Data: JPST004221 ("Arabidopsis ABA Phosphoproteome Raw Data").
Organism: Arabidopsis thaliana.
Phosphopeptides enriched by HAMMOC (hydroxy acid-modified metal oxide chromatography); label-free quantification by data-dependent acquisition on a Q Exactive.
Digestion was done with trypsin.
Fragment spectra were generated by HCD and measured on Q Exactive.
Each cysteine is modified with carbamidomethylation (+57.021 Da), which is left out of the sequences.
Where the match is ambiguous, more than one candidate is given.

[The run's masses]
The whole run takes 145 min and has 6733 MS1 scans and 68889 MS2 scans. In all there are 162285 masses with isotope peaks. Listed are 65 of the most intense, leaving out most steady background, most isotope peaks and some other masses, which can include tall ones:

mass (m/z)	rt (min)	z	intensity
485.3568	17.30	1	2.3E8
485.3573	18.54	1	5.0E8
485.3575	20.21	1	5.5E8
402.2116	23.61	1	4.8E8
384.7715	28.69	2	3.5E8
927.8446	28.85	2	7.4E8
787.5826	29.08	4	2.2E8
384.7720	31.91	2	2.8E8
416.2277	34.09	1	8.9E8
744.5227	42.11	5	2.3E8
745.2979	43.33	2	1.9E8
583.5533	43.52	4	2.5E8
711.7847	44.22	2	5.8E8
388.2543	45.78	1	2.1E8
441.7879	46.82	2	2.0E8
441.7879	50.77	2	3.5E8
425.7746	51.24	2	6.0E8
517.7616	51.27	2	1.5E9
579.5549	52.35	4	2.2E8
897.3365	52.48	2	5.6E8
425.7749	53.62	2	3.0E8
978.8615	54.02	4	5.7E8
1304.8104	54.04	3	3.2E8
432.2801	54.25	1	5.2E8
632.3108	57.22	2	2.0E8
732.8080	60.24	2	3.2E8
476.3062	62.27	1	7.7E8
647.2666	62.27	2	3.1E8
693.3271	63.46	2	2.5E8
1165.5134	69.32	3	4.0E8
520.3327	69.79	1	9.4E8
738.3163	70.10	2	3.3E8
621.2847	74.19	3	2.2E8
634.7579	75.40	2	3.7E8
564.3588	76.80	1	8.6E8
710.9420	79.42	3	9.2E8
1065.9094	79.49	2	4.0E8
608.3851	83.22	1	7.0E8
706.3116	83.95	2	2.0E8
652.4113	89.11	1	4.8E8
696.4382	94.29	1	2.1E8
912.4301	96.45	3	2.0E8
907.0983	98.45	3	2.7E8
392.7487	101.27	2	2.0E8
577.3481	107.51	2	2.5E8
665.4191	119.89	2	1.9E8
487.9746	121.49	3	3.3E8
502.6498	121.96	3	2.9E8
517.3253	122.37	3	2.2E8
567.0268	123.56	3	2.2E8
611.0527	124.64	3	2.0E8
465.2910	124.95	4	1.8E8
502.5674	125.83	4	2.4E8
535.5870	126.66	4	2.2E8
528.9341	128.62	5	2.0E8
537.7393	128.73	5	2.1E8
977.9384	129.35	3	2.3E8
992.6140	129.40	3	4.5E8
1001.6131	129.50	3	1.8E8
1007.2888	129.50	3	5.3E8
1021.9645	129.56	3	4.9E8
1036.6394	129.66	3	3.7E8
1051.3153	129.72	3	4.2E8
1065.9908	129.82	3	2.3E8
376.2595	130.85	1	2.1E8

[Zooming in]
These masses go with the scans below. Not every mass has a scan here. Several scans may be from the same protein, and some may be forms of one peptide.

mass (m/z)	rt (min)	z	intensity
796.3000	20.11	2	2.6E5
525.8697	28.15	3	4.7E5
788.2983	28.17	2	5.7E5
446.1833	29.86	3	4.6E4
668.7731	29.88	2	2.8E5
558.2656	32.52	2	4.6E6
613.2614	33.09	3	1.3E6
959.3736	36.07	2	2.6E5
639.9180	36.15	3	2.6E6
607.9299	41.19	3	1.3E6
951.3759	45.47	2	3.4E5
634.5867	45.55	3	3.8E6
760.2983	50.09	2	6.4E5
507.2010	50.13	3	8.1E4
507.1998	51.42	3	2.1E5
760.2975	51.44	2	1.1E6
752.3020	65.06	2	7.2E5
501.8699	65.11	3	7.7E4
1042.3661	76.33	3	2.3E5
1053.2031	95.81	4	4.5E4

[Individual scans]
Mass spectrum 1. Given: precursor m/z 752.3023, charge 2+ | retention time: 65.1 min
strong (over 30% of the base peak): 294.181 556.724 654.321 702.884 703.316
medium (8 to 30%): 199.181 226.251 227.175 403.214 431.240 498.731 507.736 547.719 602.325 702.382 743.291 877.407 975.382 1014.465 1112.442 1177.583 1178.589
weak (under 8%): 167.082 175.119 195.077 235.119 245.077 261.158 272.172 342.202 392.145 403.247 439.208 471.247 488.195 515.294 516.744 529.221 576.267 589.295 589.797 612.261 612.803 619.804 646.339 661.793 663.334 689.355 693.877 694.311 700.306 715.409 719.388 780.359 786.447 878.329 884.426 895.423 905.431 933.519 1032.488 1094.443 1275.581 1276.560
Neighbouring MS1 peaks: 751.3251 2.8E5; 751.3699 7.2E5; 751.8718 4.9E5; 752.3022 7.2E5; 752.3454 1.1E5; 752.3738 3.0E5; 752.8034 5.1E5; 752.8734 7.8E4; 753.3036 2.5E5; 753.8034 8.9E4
Top hit: T[Phospho]PLHPYMT[Phospho]PMR
Certainty: 0.99
Interpreted peaks: y1 at 175.12, y3 at 403.21, y6 at 878.33, y7 at 975.38, y7²⁺ at 488.20, y8 at 1112.44, y8²⁺ at 556.72, y10²⁺ at 661.79, b4 at 529.22, y6-H3PO4 at 780.36, y7-H3PO4 at 877.41, y7-H3PO4²⁺ at 439.21, y8-H3PO4 at 1014.47, y8-H3PO4²⁺ at 507.74, y8-H2O²⁺ at 547.72, y10-H3PO4²⁺ at 612.80, b3-H3PO4 at 294.18, b4-H3PO4 at 431.24, precursor-H3PO4²⁺ at 703.32, precursor-H2O²⁺ at 743.29, internal HP at 235.12

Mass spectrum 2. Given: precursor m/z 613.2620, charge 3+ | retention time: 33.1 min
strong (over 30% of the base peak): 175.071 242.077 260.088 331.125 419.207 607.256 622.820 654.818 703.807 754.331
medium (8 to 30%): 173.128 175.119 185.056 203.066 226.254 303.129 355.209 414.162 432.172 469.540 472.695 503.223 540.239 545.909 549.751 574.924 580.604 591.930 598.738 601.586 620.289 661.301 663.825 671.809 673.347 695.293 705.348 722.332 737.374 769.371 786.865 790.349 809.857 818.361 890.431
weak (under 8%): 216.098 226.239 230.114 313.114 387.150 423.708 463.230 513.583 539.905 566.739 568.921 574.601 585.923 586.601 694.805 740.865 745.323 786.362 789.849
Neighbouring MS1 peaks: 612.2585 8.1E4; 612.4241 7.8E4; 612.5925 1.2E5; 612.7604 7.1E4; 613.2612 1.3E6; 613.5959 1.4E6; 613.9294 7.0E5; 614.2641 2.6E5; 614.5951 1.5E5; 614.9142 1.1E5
Top hit: DSGATPIHDGMRT[Phospho]PM[Oxidation]R
Certainty: 0.98
Interpreted peaks: y1 at 175.12, y3 at 419.21, y7²⁺ at 472.70, y9²⁺ at 598.74, y11²⁺ at 703.81, y12²⁺ at 754.33, y13²⁺ at 789.85, y14²⁺ at 818.36, y14³⁺ at 545.91, y15³⁺ at 574.92, b2 at 203.07, b3 at 260.09, b4 at 331.13, b5 at 432.17, y3-CH4SO at 355.21, y7-H3PO4²⁺ at 423.71, y9-H3PO4²⁺ at 549.75, y9-CH4SO²⁺ at 566.74, y11-H3PO4²⁺ at 654.82, y11-CH4SO²⁺ at 671.81, y11-H2O²⁺ at 694.81, y11-NH3²⁺ at 695.29, y12-H3PO4²⁺ at 705.35, y12-CH4SO²⁺ at 722.33, y12-H2O²⁺ at 745.32, y13-H3PO4²⁺ at 740.87, y14-H3PO4²⁺ at 769.37, y14-CH4SO²⁺ at 786.36, b2-H2O at 185.06, b3-H2O at 242.08, b4-H2O at 313.11, b5-H2O at 414.16, b13-H3PO4²⁺ at 661.30, a2 at 175.07, a4 at 303.13, precursor-H3PO4³⁺ at 580.60, precursor-CH4SO³⁺ at 591.93, precursor-H2O³⁺ at 607.26, internal SGA at 216.10, internal GAT at 230.11, internal PIHD at 463.23, y14-CH4SO²⁺ iso1 at 786.87, y13²⁺ iso1 at 790.35

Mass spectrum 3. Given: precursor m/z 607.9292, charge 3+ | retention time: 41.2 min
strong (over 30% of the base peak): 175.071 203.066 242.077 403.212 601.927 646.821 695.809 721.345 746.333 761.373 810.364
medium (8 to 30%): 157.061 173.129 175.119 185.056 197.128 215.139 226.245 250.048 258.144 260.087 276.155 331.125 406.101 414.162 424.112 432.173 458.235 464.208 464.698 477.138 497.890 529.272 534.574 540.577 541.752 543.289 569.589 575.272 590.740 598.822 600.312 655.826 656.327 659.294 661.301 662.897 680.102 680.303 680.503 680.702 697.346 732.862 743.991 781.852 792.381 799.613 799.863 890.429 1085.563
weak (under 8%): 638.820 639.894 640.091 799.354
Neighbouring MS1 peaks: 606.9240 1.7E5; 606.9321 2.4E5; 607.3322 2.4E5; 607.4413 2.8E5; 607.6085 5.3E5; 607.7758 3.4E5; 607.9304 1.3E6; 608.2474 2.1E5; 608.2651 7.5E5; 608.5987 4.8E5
Against scan 2, this peptide measures about 16.00 Da lighter. The peaks in common include that scan's b2, b3, b4, b5 and y1. Moved by the same mass, divided by the ion's charge: that scan's y3 to 403.21, y7²⁺ to 464.70, y9²⁺ to 590.74, y11²⁺ to 695.81, y12²⁺ to 746.33.
Top hit: DSGATPIHDGMRT[Phospho]PMR
Certainty: 0.99
Interpreted peaks: y1 at 175.12, y3 at 403.21, y7²⁺ at 464.70, y9²⁺ at 590.74, y11²⁺ at 695.81, y12²⁺ at 746.33, y13²⁺ at 781.85, y14²⁺ at 810.36, y14³⁺ at 540.58, y15³⁺ at 569.59, b2 at 203.07, b3 at 260.09, b4 at 331.13, b5 at 432.17, y9-H3PO4²⁺ at 541.75, y11-H3PO4²⁺ at 646.82, y12-H3PO4²⁺ at 697.35, y13-H3PO4²⁺ at 732.86, y14-H3PO4²⁺ at 761.37, b2-H2O at 185.06, b3-H2O at 242.08, b5-H2O at 414.16, b13-H3PO4²⁺ at 661.30, a2 at 175.07, precursor-H3PO4³⁺ at 575.27, precursor-H2O³⁺ at 601.93

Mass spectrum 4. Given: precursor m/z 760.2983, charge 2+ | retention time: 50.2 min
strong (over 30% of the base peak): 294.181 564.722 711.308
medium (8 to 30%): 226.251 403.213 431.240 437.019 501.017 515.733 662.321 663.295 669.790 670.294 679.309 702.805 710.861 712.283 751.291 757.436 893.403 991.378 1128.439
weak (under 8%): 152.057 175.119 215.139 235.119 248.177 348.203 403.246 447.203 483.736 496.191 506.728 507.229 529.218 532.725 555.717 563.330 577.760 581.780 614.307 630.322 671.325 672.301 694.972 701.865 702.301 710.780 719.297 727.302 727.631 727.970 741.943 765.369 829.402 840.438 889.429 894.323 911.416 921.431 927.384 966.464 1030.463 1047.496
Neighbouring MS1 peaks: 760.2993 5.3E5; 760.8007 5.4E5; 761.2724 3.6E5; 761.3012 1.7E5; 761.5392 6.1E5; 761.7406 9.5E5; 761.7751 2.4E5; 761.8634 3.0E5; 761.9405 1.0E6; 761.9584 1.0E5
Compared with scan 1, the neutral mass is about 15.99 Da heavier. Shared peaks include that scan's b4, y1 and y3. Moved by the same mass, divided by the ion's charge: that scan's y6 to 894.32, y7 to 991.38, y7²⁺ to 496.19, y8 to 1128.44, y8²⁺ to 564.72.
Top hit: T[Phospho]PLHPYM[Oxidation]T[Phospho]PMR
Certainty: 0.99
Interpreted peaks: y1 at 175.12, y3 at 403.21, y6 at 894.32, y7 at 991.38, y7²⁺ at 496.19, y8 at 1128.44, y8²⁺ at 564.72, y10²⁺ at 669.79, b4 at 529.22, y7-H3PO4 at 893.40, y7-CH4SO at 927.38, y7-H3PO4²⁺ at 447.20, y8-H3PO4 at 1030.46, y8-H3PO4²⁺ at 515.73, y8-CH4SO²⁺ at 532.73, y8-H2O²⁺ at 555.72, b3-H3PO4 at 294.18, b4-H3PO4 at 431.24, precursor-H3PO4²⁺ at 711.31, precursor-H2O²⁺ at 751.29, internal HP at 235.12, internal PLH at 348.20, y10²⁺ iso1 at 670.29

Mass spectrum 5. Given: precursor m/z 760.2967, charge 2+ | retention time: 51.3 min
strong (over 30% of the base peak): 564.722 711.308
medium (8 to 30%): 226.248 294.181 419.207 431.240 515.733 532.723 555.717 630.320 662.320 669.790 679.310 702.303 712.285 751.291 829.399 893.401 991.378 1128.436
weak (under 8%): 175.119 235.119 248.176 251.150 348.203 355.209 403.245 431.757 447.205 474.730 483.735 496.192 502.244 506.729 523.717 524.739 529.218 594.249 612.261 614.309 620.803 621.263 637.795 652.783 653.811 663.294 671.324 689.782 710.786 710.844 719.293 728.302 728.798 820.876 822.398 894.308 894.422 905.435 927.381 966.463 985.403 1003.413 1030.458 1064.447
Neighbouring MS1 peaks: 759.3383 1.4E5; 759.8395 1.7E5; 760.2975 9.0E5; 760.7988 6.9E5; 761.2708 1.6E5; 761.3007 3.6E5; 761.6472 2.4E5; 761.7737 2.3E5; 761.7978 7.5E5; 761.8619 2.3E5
Same precursor as scan 4. A modification may sit on another residue here, which would move the fragments between the two sites. Shared peaks include scan 4's b4, y1, y7, y7²⁺, y8, y8²⁺ and y10²⁺.
Top hit: T[Phospho]PLHPYMT[Phospho]PM[Oxidation]R
Certainty: 0.99
Interpreted peaks: y1 at 175.12, y3 at 419.21, y7 at 991.38, y7²⁺ at 496.19, y8 at 1128.44, y8²⁺ at 564.72, y9²⁺ at 621.26, y10²⁺ at 669.79, b4 at 529.22, y3-CH4SO at 355.21, y4-H3PO4 at 502.24, y7-H3PO4 at 893.40, y7-CH4SO at 927.38, y7-H3PO4²⁺ at 447.21, y8-H3PO4 at 1030.46, y8-H3PO4²⁺ at 515.73, y8-CH4SO²⁺ at 532.72, y8-H2O²⁺ at 555.72, y9-H2O²⁺ at 612.26, y10-H3PO4²⁺ at 620.80, y10-CH4SO²⁺ at 637.80, b3-H3PO4 at 294.18, b4-H3PO4 at 431.24, b7-H3PO4 at 822.40, b8-H3PO4 at 1003.41, precursor-H3PO4²⁺ at 711.31, precursor-CH4SO²⁺ at 728.30, precursor-H2O²⁺ at 751.29, internal HP at 235.12, internal LH at 251.15, internal PLH at 348.20, precursor-CH4SO²⁺ iso1 at 728.80

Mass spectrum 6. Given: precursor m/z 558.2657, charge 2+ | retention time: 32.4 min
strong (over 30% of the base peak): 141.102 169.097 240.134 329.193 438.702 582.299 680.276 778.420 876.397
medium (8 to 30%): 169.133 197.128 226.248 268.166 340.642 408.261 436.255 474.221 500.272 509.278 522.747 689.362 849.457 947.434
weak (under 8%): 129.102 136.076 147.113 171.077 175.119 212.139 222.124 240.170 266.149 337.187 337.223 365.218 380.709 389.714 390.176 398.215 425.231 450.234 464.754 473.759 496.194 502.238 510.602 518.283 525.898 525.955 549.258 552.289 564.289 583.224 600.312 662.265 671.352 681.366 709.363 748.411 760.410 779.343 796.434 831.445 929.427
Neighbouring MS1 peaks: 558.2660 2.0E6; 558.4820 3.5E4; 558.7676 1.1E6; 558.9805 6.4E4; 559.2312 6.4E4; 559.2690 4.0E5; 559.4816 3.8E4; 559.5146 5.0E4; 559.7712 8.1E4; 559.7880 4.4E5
Top hit: APAPVPSS[Phospho]PGR
Certainty: 0.98
Interpreted peaks: y1 at 175.12, y3 at 329.19, y4 at 496.19, y5 at 583.22, y6 at 680.28, y6²⁺ at 340.64, y7 at 779.34, y7²⁺ at 390.18, y8 at 876.40, y8²⁺ at 438.70, y9 at 947.43, y9²⁺ at 474.22, y10²⁺ at 522.75, b2 at 169.10, b3 at 240.13, b4 at 337.19, b5 at 436.26, y4-H3PO4 at 398.22, y6-H3PO4 at 582.30, y6-H2O at 662.27, y7-H3PO4 at 681.37, y8-H3PO4 at 778.42, y8-H3PO4²⁺ at 389.71, y9-H3PO4 at 849.46, y9-H2O at 929.43, y9-H3PO4²⁺ at 425.23, y10-H3PO4²⁺ at 473.76, b3-H2O at 222.12, b8-H3PO4 at 689.36, a2 at 141.10, a3 at 212.14, a5 at 408.26, precursor-H3PO4²⁺ at 509.28, precursor-H2O²⁺ at 549.26, internal PV-CO at 169.13, internal PV at 197.13, internal PAP at 266.15, internal APV at 268.17, internal PAPV at 365.22

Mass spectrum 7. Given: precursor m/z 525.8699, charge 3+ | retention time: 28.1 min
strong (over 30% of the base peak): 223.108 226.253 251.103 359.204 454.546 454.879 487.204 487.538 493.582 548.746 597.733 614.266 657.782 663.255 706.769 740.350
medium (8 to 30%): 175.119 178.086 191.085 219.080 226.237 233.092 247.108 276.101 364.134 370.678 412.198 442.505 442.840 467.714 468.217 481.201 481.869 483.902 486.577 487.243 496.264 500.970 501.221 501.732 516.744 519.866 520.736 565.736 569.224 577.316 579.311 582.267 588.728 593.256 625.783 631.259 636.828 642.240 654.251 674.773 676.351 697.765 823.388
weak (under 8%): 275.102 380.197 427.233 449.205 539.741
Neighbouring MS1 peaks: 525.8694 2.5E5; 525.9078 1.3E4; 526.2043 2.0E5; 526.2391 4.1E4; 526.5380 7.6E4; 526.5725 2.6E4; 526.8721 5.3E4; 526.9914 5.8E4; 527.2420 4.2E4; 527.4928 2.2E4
Top hit: YSMGSET[Phospho]PM[Oxidation]HPSR
Certainty: 0.98
Interpreted peaks: y1 at 175.12, y3 at 359.20, y4 at 496.26, y6 at 740.35, y6²⁺ at 370.68, y9²⁺ at 569.22, y10²⁺ at 597.73, y11²⁺ at 663.26, y11³⁺ at 442.51, y12²⁺ at 706.77, b2 at 251.10, y6-CH4SO at 676.35, y7-H3PO4 at 823.39, y7-H3PO4²⁺ at 412.20, y10-H3PO4²⁺ at 548.75, y10-CH4SO²⁺ at 565.74, y10-H2O²⁺ at 588.73, y11-H3PO4²⁺ at 614.27, y11-CH4SO²⁺ at 631.26, y11-H2O²⁺ at 654.25, y12-H3PO4²⁺ at 657.78, y12-CH4SO²⁺ at 674.77, y12-H2O²⁺ at 697.77, b2-H2O at 233.09, b3-H2O at 364.13, a2 at 223.11, precursor-H2O³⁺ at 519.87, internal SM-CO at 191.09, internal SM at 219.08, internal SMG at 276.10, y11³⁺ iso1 at 442.84

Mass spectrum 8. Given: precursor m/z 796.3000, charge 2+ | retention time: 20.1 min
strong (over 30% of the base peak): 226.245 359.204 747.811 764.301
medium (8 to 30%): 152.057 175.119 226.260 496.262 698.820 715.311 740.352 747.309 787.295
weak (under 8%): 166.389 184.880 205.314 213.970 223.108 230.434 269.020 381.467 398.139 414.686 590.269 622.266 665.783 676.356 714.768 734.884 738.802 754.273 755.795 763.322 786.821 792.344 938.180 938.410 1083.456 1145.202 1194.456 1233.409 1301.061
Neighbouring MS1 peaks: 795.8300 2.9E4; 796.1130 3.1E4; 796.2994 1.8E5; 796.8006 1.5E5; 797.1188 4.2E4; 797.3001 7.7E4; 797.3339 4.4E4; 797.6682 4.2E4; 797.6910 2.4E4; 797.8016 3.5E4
Relative to scan 7, this peptide measures about 16.00 Da heavier. The peaks in common include scan 7's y1, y3, y4 and y6. Moved by the same mass, divided by the ion's charge: that scan's y12²⁺ to 714.77.
Top hit: YSM[Oxidation]GSET[Phospho]PM[Oxidation]HPSR
Certainty: 0.75
Not ruled out: YSM[Oxidation]GS[Phospho]ETPM[Oxidation]HPSR (0.20)
Too few site-determining ions to place the modification firmly.
Interpreted peaks under the best match: y1 at 175.12, y3 at 359.20, y4 at 496.26, y6 at 740.35, y10 at 1194.46, y12²⁺ at 714.77, b3 at 398.14, b10 at 1233.41, y6-CH4SO at 676.36, y11-H3PO4²⁺ at 622.27, y12-H3PO4²⁺ at 665.78, b7-H3PO4 at 754.27, a2 at 223.11, precursor-H3PO4²⁺ at 747.31, precursor-CH4SO²⁺ at 764.30, precursor-H2O²⁺ at 787.30

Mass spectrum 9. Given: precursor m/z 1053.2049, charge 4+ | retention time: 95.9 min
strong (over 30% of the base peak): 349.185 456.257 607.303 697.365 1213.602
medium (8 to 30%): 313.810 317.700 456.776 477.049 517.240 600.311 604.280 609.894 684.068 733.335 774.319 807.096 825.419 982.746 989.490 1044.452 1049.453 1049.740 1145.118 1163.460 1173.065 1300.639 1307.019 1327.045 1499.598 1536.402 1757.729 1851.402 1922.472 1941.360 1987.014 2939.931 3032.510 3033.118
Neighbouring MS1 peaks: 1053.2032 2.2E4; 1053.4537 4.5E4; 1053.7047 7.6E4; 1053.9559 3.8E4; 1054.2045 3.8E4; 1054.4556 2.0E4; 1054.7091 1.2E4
Top hit: AWNPYTPM[Oxidation]S[Phospho]PPRDNWEDGNPGSWGTSPQYQPGSPPSR
Certainty: 0.45
Not ruled out: AWNPYTPM[Oxidation]SPPRDNWEDGNPGS[Phospho]WGTSPQYQPGSPPSR (0.10)
Too few site-determining ions to place the modification firmly.
Interpreted peaks under the best match: y4 at 456.26, y6 at 600.31, y7 at 697.37, y7²⁺ at 349.19, y8 at 825.42, y11 at 1213.60, y11²⁺ at 607.30, y12 at 1300.64, b6 at 733.34, internal PQYQ at 517.24

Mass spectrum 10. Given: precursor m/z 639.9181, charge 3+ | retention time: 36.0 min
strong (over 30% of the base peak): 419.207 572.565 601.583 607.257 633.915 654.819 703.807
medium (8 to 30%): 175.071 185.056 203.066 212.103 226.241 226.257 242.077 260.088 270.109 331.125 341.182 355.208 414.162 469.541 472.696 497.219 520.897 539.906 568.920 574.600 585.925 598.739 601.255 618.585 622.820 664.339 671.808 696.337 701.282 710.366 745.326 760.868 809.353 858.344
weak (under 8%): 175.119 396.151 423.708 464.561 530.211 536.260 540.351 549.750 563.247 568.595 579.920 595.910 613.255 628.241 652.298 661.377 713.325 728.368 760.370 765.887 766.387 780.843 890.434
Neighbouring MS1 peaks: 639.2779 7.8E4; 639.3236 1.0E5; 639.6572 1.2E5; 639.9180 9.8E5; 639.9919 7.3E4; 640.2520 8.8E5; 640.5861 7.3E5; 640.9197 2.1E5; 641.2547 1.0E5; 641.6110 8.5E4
Relative to scan 2, this peptide measures about 79.97 Da heavier. Recurring here: that scan's b2, b3, b4, y1, y3, y7²⁺, y9²⁺ and y11²⁺. Moved by the same mass, divided by the ion's charge: scan 2's y14²⁺ to 858.34, y14³⁺ to 572.57.
Top hit: DSGAT[Phospho]PIHDGMRT[Phospho]PM[Oxidation]R
Certainty: 0.95
Interpreted peaks: y1 at 175.12, y3 at 419.21, y7²⁺ at 472.70, y8²⁺ at 530.21, y9²⁺ at 598.74, y11²⁺ at 703.81, y14²⁺ at 858.34, y14³⁺ at 572.57, b2 at 203.07, b3 at 260.09, b4 at 331.13, y3-CH4SO at 355.21, y7-H3PO4²⁺ at 423.71, y9-H3PO4²⁺ at 549.75, y11-H3PO4²⁺ at 654.82, y11-CH4SO²⁺ at 671.81, y12-H3PO4²⁺ at 745.33, y13-H3PO4²⁺ at 780.84, y14-H3PO4²⁺ at 809.35, b2-H2O at 185.06, b3-H2O at 242.08, b5-H3PO4 at 414.16, b13-H3PO4²⁺ at 701.28, a2 at 175.07, precursor-H3PO4³⁺ at 607.26, precursor-CH4SO³⁺ at 618.59, precursor-H2O³⁺ at 633.92

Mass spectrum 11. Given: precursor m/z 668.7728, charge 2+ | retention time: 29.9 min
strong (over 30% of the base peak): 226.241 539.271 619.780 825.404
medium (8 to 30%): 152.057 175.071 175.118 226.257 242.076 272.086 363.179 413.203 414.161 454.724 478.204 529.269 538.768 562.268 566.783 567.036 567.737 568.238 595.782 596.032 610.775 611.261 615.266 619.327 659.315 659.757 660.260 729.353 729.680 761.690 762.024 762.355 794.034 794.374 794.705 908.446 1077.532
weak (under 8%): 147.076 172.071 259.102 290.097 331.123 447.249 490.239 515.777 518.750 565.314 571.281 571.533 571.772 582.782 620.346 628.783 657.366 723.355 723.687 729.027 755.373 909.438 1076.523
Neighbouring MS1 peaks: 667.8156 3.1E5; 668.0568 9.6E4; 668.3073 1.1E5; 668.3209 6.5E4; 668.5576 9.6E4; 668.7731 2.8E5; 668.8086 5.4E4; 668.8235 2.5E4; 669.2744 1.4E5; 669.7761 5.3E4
Against scan 3, the neutral mass is about 485.23 Da lighter. Recurring here: that scan's b4 and y1. Moved by the same mass, divided by the ion's charge: scan 3's y14²⁺ to 567.74 (y10²⁺ here).
Top hit: DSGAT[Phospho]PIHDGMR
Certainty: 0.99
Interpreted peaks: y1 at 175.12, y3 at 363.18, y4 at 478.20, y5 at 615.27, y7 at 825.40, y7²⁺ at 413.20, y10²⁺ at 567.74, y11²⁺ at 611.26, b4 at 331.12, y8-H3PO4 at 908.45, y8-H3PO4²⁺ at 454.72, y9-H3PO4²⁺ at 490.24, y10-H3PO4²⁺ at 518.75, y11-H3PO4²⁺ at 562.27, b3-H2O at 242.08, b5-H3PO4 at 414.16, a2 at 175.07, precursor-H3PO4²⁺ at 619.78, precursor-H2O²⁺ at 659.76, precursor-NH3²⁺ at 660.26, y10²⁺ iso1 at 568.24

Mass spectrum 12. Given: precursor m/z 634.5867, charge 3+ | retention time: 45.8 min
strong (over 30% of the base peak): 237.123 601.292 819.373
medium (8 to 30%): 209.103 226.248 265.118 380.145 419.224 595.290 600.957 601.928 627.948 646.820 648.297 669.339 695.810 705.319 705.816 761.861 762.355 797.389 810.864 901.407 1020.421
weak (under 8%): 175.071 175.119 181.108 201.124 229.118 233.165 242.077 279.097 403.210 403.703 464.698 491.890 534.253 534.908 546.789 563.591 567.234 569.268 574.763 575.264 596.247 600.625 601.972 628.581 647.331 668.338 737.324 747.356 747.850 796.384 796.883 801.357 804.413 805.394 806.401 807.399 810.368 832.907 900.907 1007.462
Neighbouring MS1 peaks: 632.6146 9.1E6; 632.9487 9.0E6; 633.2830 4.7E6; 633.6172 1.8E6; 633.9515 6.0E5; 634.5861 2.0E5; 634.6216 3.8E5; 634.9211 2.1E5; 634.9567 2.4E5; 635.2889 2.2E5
Against scan 3, the neutral mass is about 79.97 Da heavier. The peaks in common include scan 3's y1, y3, y7²⁺ and y11²⁺. Shifted by that mass, divided by the ion's charge: scan 3's y14³⁺ to 567.23, y15³⁺ to 596.25.
Top hit: DSGAT[Phospho]PIHDGMRT[Phospho]PMR
Certainty: 0.85
Interpreted peaks: y1 at 175.12, y3 at 403.21, y7²⁺ at 464.70, y11²⁺ at 695.81, y14³⁺ at 567.23, y15³⁺ at 596.25, y11-H3PO4²⁺ at 646.82, y12-H3PO4²⁺ at 737.32, y14-H3PO4²⁺ at 801.36, b3-H2O at 242.08, a2 at 175.07, precursor-H3PO4³⁺ at 601.93, precursor-H2O³⁺ at 628.58

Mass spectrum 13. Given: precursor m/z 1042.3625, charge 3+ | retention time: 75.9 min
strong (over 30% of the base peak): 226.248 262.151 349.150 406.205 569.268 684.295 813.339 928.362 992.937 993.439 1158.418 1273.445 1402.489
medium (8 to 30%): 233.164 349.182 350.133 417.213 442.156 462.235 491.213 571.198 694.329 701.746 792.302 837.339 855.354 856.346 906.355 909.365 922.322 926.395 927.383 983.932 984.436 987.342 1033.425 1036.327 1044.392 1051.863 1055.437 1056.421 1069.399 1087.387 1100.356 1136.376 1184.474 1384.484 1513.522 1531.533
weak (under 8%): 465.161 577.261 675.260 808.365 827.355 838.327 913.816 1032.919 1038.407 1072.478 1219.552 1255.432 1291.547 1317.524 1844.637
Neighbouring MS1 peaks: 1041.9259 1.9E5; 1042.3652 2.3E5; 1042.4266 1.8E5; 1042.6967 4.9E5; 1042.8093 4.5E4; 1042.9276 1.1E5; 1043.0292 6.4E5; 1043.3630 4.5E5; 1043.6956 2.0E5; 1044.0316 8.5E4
Top hit: SNFIDDYAEEDS[Phospho]QEEDDDDEDYGSSR
Certainty: 0.99
Interpreted peaks: y2 at 262.15, y3 at 349.18, y4 at 406.21, y5 at 569.27, y6 at 684.30, y7 at 813.34, y8 at 928.36, y10 at 1158.42, y11 at 1273.45, y12 at 1402.49, y12²⁺ at 701.75, y13 at 1531.53, y18²⁺ at 1100.36, b3 at 349.15, b4 at 462.24, b5 at 577.26, b7 at 855.35, b8 at 926.40, b9 at 1055.44, b10 at 1184.47, y10-NH3²⁺ at 571.20, y11-H2O at 1255.43, y12-H2O at 1384.48, y13-H2O at 1513.52, y16-H3PO4²⁺ at 922.32, b6-NH3 at 675.26, b7-H2O at 837.34, b7-NH3 at 838.33, b8-NH3 at 909.37, b9-NH3 at 1038.41, a7 at 827.36, internal DYA at 350.13, internal DDYA at 465.16, internal FIDD at 491.21

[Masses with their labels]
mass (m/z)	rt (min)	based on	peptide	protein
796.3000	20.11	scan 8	YSM[Oxidation]GSET[Phospho]PM[Oxidation]HPSR (site uncertain)	At4g08350
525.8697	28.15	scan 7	YSMGSET[Phospho]PM[Oxidation]HPSR	At4g08350
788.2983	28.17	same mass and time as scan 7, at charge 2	YSMGSET[Phospho]PM[Oxidation]HPSR	At4g08350
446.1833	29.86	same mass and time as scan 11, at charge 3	DSGAT[Phospho]PIHDGMR	At4g08350
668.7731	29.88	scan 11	DSGAT[Phospho]PIHDGMR	At4g08350
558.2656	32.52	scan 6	APAPVPSS[Phospho]PGR	At4g08350
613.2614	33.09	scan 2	DSGATPIHDGMRT[Phospho]PM[Oxidation]R	At4g08350
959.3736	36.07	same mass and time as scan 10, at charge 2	DSGAT[Phospho]PIHDGMRT[Phospho]PM[Oxidation]R	At4g08350
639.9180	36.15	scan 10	DSGAT[Phospho]PIHDGMRT[Phospho]PM[Oxidation]R	At4g08350
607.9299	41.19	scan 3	DSGATPIHDGMRT[Phospho]PMR	At4g08350
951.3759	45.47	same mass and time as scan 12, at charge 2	DSGAT[Phospho]PIHDGMRT[Phospho]PMR	At4g08350
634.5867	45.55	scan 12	DSGAT[Phospho]PIHDGMRT[Phospho]PMR	At4g08350
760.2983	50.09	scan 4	T[Phospho]PLHPYM[Oxidation]T[Phospho]PMR	At4g08350
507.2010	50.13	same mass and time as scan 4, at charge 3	T[Phospho]PLHPYM[Oxidation]T[Phospho]PMR	At4g08350
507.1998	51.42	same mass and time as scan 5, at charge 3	T[Phospho]PLHPYMT[Phospho]PM[Oxidation]R	At4g08350
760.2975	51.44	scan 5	T[Phospho]PLHPYMT[Phospho]PM[Oxidation]R	At4g08350
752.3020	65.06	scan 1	T[Phospho]PLHPYMT[Phospho]PMR	At4g08350
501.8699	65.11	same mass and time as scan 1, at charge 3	T[Phospho]PLHPYMT[Phospho]PMR	At4g08350
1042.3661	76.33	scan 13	SNFIDDYAEEDS[Phospho]QEEDDDDEDYGSSR	At4g08350
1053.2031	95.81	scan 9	AWNPYTPM[Oxidation]S[Phospho]PPRDNWEDGNPGSWGTSPQYQPGSPPSR (only a guess)	At4g08350, if the peptide is right

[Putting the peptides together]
- Scans 1, 2, 3, 4, 5, 6, 7, 8, 10, 11, 12 and 13: 6 peptides of Putative transcription elongation factor SPT5 homolog 1 (At4g08350, Q9STN3). These scans cover residues 48-73, 677-687 and 772-811 of its 1041 residues. Scan 9 may belong here too.